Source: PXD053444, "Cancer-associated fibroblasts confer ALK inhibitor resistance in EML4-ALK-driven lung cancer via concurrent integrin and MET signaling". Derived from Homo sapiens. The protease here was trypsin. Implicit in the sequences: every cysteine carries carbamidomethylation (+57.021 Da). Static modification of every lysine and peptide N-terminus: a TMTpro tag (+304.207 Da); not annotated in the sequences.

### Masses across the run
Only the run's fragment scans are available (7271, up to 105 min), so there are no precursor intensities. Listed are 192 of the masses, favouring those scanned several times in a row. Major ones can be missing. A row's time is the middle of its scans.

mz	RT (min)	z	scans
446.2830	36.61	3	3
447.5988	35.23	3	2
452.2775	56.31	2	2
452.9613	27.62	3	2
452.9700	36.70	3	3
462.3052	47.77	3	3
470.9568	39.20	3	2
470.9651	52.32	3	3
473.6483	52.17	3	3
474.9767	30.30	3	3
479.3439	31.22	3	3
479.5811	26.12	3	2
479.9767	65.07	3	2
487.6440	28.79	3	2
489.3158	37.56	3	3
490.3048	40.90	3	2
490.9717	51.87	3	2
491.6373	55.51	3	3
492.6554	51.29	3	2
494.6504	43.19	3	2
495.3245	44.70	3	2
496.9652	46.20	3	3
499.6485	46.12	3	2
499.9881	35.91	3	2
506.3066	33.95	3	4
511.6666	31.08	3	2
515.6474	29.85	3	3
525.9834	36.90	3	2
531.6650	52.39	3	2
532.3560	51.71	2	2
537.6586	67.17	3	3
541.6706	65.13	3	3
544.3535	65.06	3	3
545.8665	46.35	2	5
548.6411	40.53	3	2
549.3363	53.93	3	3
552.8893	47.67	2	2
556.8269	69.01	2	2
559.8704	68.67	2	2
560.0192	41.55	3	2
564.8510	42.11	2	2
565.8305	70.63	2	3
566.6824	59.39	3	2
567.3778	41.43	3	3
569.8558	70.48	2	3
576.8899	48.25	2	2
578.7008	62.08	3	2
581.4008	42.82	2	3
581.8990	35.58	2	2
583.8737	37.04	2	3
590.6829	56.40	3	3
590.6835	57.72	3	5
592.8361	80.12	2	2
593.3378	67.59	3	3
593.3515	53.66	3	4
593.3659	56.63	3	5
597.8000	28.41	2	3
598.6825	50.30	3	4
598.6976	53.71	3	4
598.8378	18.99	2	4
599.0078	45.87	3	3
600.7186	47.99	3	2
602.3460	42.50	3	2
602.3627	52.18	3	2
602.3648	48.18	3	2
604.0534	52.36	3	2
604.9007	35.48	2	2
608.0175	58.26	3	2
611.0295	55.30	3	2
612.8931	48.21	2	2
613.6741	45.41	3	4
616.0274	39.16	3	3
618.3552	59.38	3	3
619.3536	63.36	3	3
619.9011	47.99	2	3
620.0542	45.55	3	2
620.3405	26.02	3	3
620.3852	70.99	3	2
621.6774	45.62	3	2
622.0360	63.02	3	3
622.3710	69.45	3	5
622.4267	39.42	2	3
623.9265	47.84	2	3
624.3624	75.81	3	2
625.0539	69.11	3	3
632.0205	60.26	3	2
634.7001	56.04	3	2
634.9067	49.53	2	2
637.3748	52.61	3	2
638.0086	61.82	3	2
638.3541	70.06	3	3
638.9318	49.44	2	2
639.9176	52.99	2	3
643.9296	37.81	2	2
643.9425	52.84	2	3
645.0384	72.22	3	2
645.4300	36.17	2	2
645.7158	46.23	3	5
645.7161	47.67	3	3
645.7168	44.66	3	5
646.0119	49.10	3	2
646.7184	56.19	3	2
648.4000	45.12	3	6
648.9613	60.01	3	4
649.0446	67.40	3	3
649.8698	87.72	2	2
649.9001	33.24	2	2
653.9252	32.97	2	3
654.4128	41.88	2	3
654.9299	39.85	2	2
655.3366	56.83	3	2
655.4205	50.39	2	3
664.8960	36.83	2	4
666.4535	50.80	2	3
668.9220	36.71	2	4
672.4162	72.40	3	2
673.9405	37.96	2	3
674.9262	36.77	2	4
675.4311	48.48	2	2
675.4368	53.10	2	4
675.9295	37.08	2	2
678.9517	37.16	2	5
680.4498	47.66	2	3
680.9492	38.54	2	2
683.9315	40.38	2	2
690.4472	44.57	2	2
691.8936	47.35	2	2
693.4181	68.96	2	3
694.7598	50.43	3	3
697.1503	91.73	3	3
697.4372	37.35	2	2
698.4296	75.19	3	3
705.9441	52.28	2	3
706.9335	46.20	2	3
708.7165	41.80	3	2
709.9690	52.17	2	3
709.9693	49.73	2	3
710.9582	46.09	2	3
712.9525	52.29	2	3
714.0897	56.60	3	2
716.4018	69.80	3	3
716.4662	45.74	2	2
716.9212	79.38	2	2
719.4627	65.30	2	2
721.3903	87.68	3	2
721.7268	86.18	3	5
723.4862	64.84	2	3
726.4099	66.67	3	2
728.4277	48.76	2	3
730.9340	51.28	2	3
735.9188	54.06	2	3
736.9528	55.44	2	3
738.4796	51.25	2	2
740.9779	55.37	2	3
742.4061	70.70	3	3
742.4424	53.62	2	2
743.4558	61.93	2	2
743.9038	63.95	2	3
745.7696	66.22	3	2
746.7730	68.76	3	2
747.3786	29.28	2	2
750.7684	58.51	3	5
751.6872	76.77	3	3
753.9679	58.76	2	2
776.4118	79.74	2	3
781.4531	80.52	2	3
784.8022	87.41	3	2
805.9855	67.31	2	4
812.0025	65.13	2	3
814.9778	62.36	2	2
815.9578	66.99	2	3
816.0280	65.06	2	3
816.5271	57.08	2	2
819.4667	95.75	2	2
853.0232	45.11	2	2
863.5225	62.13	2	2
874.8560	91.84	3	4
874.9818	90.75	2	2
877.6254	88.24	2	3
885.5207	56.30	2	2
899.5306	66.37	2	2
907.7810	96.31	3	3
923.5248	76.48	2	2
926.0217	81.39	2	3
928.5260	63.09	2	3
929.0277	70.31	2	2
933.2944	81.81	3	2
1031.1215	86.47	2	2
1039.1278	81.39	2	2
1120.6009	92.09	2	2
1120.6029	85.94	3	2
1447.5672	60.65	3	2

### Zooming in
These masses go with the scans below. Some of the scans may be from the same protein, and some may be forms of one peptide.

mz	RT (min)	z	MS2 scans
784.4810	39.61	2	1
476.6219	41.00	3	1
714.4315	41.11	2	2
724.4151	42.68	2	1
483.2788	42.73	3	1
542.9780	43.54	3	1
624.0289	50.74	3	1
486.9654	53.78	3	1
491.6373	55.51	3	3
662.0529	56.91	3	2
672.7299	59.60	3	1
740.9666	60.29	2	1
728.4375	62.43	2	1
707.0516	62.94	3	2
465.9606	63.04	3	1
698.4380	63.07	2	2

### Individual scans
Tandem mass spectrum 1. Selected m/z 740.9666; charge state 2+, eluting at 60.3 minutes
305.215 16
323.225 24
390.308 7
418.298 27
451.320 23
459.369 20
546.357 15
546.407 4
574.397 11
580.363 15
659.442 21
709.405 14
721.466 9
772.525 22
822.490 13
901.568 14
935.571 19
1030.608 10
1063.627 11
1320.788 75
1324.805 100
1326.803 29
Rank 1: LQLLEEK
Match probability: 95%
Alternative assignments: LQILEEK (prob. 5%)
The sequence fits with Ile and with Leu.
From: Cell division cycle and apoptosis regulator protein 1 (CCAR1, Q8IX12) (or a close relative)
Ion assignments under the best match:
y1 451.320
y2 580.363
y3 709.405
y4 822.490
y5 935.571
y6 1063.627
b1 418.298
b2 546.357
b3 659.442
b4 772.525
b5 901.568
b6 1030.608
whole tag 305.215

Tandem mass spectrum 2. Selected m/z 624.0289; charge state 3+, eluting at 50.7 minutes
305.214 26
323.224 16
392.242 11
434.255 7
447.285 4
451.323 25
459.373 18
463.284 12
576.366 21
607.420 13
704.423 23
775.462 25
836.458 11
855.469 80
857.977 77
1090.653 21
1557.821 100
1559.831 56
Rank 1: SALQALEMDRK
Match probability: 99%
Alternative assignments: n/a
From: Spliceosome associated factor 3, U4/U6 recycling protein (SART3, Q15020)
Ion assignments:
y1 451.323
y2 607.420
b1 392.242
b2 463.284
b3 576.366
b4 704.423
b5 775.462
y4-NH3 836.458
whole tag 305.214

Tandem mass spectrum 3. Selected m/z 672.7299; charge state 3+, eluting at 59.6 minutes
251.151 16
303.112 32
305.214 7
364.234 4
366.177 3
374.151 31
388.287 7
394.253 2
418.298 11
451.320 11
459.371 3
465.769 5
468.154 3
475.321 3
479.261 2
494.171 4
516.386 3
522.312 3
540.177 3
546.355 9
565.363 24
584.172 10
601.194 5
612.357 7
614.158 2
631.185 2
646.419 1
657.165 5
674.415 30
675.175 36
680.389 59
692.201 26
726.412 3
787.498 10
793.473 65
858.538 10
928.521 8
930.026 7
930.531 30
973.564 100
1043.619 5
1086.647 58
Rank 1: LGAQLADLHLDNK
Match probability: 99%
Alternative assignments: n/a
From: Ketosamine-3-kinase (FN3KRP, Q9HA64)
Ion assignments:
y1 451.320
y2 565.363
y3 680.389
y4 793.473
y5 930.531
y5++ 465.769
y6 1043.619
y6++ 522.312
b1 418.298
b2 475.321
b3 546.355
b4 674.415
b5 787.498
b6 858.538
b7 973.564
b8 1086.647
b9++ 612.357
b11++ 726.412
a4 646.419
internal-LH 251.151
internal-LHL 364.234
internal-DLH 366.177
internal-DLHL 479.261
whole tag 305.214

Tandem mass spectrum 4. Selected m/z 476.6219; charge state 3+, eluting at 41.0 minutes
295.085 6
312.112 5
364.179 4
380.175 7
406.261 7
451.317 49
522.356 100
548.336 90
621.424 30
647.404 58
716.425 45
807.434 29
Rank 1: TAAVCVAK
Match probability: 99%
Alternative assignments: n/a
From: AP-1 complex subunit beta-1 (AP1B1, Q10567) (or a close relative)
Ion assignments:
y1 451.317
y2 522.356
y3 621.424
b1 406.261
b3 548.336
b4 647.404
b5 807.434

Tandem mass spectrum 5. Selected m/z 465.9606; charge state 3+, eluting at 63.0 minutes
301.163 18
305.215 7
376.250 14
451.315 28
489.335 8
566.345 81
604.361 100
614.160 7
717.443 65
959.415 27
Rank 1: ALDLLDK
Match probability: 90%
Alternative assignments: ALDLIDK (prob. 5%)
The sequence fits with Ile and with Leu.
From: Casein kinase II subunit alpha' (CSNK2A2, P19784) (or a close relative)
Ion assignments under the best match:
y1 451.315
y2 566.345
b1 376.250
b2 489.335
b3 604.361
b4 717.443
whole tag 305.215

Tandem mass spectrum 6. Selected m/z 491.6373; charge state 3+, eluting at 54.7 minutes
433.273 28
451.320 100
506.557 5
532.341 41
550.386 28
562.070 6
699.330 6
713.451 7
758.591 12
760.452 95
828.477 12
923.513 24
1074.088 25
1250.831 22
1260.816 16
Rank 1: QVLDYVK
Match probability: 99%
Alternative assignments: n/a
From: FERM, ARHGEF and pleckstrin domain-containing protein 1 (FARP1, Q9Y4F1)
Ion assignments:
y1 451.320
y2 550.386
y3 713.451
y4 828.477
b1 433.273
b2 532.341
b4 760.452
b5 923.513

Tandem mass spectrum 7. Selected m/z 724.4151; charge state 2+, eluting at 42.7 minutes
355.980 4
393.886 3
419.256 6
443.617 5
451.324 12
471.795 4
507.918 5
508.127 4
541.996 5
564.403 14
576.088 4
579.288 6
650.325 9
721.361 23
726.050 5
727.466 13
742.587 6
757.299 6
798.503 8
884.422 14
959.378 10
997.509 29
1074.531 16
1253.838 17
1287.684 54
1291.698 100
Rank 1: NCAAYLK
Match probability: 99%
Alternative assignments: n/a
From: Myosin-9 (MYH9, P35579) (or a close relative)
Ion assignments:
y1 451.324
y2 564.403
y3 727.466
y4 798.503
b1 419.256
b2 579.288
b3 650.325
b4 721.361
b5 884.422
b6 997.509

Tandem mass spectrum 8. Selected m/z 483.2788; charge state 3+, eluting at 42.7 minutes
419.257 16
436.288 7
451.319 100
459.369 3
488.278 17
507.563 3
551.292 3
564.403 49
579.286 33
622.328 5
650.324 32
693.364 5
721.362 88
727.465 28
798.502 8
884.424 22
Same neutral mass as scan 7, at another charge and at about the same time. The peaks in common include that scan's b2, b3, b4, b5, y1, y2, y3 and y4.
Rank 1: NCAAYLK
Match probability: 99%
Alternative assignments: n/a
From: Myosin-9 (MYH9, P35579) (or a close relative)
Ion assignments:
y1 451.319
y2 564.403
y3 727.465
y4 798.502
b1 419.257
b2 579.286
b3 650.324
b4 721.362
b5 884.424
a2 551.292
a3 622.328
a4 693.364

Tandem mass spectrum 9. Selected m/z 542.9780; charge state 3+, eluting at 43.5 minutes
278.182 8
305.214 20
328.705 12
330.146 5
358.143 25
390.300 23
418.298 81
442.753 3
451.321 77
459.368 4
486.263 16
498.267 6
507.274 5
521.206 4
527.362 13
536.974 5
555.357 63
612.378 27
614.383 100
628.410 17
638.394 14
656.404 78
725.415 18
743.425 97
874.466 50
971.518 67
Rank 1: IHTPMEYK
Match probability: 99%
Alternative assignments: n/a
From: Isocitrate dehydrogenase [NAD] subunit beta, mitochondrial (IDH3B, O43837)
Ion assignments:
y1 451.321
y2 614.383
y3 743.425
y4 874.466
y5 971.518
y5++ 486.263
b1 418.298
b2 555.357
b2++ 278.182
b3 656.404
b3++ 328.705
b5++ 442.753
b6++ 507.274
y3-H2O 725.415
b3-H2O 638.394
b6-H2O++ 498.267
a1 390.300
a2 527.362
a3 628.410
precursor-H2O+++ 536.974
internal-TPM 330.146
internal-PME 358.143
internal-PMEY 521.206
whole tag 305.214

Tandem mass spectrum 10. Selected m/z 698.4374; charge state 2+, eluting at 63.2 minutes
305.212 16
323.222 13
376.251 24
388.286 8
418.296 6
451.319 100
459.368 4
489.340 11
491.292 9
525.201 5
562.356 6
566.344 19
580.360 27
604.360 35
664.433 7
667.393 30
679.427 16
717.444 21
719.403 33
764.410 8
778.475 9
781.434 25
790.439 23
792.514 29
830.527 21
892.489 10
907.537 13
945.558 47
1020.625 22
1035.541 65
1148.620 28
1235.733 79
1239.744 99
Same neutral mass as scan 5, in a different charge state and at about the same time. Shared peaks include that scan's b1, b3, b4, y1 and y2.
Rank 1: ALDLLDK
Match probability: 90%
Alternative assignments: ALDLIDK (prob. 5%)
The sequence fits with Ile and with Leu.
From: Casein kinase II subunit alpha' (CSNK2A2, P19784) (or a close relative)
Ion assignments under the best match:
y1 451.319
y2 566.344
y3 679.427
y4 792.514
y5 907.537
y6 1020.625
b1 376.251
b3 604.360
b4 717.444
b5 830.527
b6 945.558
whole tag 305.212
Probably mixed in: WIDATSGIYNSEK, 3+, precursor 698.04. Ions: y2 580.360, y3 667.393, b3 719.403, y4 781.434, b4 790.439, b7 1035.541, b8 1148.620

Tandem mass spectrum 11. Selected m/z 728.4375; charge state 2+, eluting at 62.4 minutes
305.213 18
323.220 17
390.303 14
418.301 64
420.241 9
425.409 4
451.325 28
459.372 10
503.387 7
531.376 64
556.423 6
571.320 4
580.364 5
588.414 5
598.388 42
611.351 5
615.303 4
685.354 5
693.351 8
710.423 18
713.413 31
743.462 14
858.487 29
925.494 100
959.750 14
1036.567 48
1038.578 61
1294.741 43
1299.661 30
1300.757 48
Rank 1: LLPDDFK
Match probability: 90%
Alternative assignments: LIPDDFK (prob. 5%)
The sequence fits with Ile and with Leu.
From: Zinc finger FYVE domain-containing protein 16 (ZFYVE16, Q7Z3T8) (or a close relative)
Ion assignments under the best match:
y1 451.325
y2 598.388
y3 713.413
y5 925.494
y6 1038.578
b1 418.301
b4 743.462
b5 858.487
a1 390.303
a2 503.387
whole tag 305.213

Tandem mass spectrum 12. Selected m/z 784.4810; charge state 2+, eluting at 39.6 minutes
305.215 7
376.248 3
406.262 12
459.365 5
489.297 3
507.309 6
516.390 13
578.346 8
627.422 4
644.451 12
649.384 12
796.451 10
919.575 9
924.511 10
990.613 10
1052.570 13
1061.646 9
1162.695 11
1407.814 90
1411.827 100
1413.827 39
Rank 1: none found

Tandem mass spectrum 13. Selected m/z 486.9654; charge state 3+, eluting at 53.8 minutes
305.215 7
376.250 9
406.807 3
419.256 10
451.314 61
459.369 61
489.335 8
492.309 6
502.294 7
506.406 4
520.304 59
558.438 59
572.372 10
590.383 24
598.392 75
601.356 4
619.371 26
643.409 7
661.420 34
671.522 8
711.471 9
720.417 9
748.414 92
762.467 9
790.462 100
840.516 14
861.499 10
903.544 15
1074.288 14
Rank 1: NTVEIFK
Match probability: 99%
Alternative assignments: n/a
From: Serum paraoxonase/arylesterase 2 (PON2, Q15165)
Ion assignments:
y1 451.314
y2 598.392
y3 711.471
y4 840.516
b1 419.256
b2 520.304
b3 619.371
b4 748.414
b5 861.499
b2-H2O 502.294
b3-H2O 601.356
a2 492.309
a4 720.417
whole tag 305.215

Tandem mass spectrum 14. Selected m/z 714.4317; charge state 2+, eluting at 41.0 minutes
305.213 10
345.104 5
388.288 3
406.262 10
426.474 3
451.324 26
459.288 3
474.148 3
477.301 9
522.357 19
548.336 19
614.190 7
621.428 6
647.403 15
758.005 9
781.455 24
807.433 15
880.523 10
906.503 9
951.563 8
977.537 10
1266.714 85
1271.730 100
The same neutral mass as scan 4, in a different charge state and at about the same time. Recurring here: scan 4's b1, b3, b4, b5, y1, y2 and y3.
Rank 1: TAAVCVAK
Match probability: 99%
Alternative assignments: n/a
From: AP-1 complex subunit beta-1 (AP1B1, Q10567) (or a close relative)
Ion assignments:
y1 451.324
y2 522.357
y3 621.428
y4 781.455
y5 880.523
y6 951.563
b1 406.262
b2 477.301
b3 548.336
b4 647.403
b5 807.433
b6 906.503
b7 977.537
b2-H2O 459.288
whole tag 305.213

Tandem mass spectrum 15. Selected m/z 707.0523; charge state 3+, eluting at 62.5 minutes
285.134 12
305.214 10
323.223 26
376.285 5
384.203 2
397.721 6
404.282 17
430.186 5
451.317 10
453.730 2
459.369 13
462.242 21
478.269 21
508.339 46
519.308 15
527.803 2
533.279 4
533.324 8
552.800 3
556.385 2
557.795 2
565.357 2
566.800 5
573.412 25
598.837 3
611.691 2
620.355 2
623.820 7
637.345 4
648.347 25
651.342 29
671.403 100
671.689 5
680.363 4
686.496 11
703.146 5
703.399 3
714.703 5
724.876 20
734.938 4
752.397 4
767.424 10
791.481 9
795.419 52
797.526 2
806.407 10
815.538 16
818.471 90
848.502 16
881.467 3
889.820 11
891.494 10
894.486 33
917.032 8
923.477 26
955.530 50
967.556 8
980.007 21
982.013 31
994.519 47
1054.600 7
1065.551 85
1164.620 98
Rank 1: VENFEAAVHFYGK
Match probability: 99%
Alternative assignments: n/a
From: Small glutamine-rich tetratricopeptide repeat-containing protein alpha (SGTA, O43765)
Ion assignments:
y1 451.317
y2 508.339
y3 671.403
y4 818.471
y5 955.530
y5++ 478.269
y6 1054.600
y6++ 527.803
y8++ 598.837
b1 404.282
b2 533.324
b5 923.477
b6 994.519
b7 1065.551
b8 1164.620
b9++ 651.342
b10++ 724.876
b11++ 806.407
a1 376.285
internal-HF 285.134
internal-VHF 384.203
whole tag 305.214

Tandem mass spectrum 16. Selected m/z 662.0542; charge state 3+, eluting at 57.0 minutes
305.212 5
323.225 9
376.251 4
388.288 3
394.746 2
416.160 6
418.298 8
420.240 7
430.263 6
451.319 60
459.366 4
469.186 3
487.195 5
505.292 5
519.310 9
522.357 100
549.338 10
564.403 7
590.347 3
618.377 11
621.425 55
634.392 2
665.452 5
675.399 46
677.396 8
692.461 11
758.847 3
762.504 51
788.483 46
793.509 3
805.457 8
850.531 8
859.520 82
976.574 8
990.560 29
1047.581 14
Rank 1: AEIGIAMGSGTAVAK
Match probability: 99%
Alternative assignments: n/a
From: Sarcoplasmic/endoplasmic reticulum calcium ATPase 2 (ATP2A2, P16615) (or a close relative)
Ion assignments:
y1 451.319
y2 522.357
y3 621.425
y4 692.461
y5 793.509
y6 850.531
b1 376.251
b2 505.292
b3 618.377
b4 675.399
b5 788.483
b6 859.520
b7 990.560
b8 1047.581
y8-H2O 976.574
whole tag 305.212

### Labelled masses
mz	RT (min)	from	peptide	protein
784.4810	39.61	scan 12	unknown	-
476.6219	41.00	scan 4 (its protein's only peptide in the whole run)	TAAVCVAK	AP1B1 (or a close relative) (rests on one peptide)
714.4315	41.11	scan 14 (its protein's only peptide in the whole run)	TAAVCVAK	AP1B1 (or a close relative) (rests on one peptide)
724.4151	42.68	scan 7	NCAAYLK	MYH9 (or a close relative)
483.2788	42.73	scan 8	NCAAYLK	MYH9 (or a close relative)
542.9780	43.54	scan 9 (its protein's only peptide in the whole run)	IHTPMEYK	IDH3B (rests on one peptide)
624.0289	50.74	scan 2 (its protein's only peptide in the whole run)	SALQALEMDRK	SART3 (rests on one peptide)
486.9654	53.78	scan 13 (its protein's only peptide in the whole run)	NTVEIFK	PON2 (rests on one peptide)
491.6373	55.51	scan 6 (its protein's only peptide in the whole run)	QVLDYVK	FARP1 (rests on one peptide)
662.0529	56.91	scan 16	AEIGIAMGSGTAVAK	ATP2A2 (or a close relative)
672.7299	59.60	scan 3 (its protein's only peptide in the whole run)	LGAQLADLHLDNK	FN3KRP (rests on one peptide)
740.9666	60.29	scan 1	LQLLEEK	CCAR1 (or a close relative)
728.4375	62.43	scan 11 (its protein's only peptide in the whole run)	LLPDDFK	ZFYVE16 (or a close relative) (rests on one peptide)
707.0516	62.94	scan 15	VENFEAAVHFYGK	SGTA
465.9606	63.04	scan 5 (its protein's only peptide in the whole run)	ALDLLDK	CSNK2A2 (or a close relative) (rests on one peptide)
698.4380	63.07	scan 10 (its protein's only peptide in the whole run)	ALDLLDK	CSNK2A2 (or a close relative) (rests on one peptide)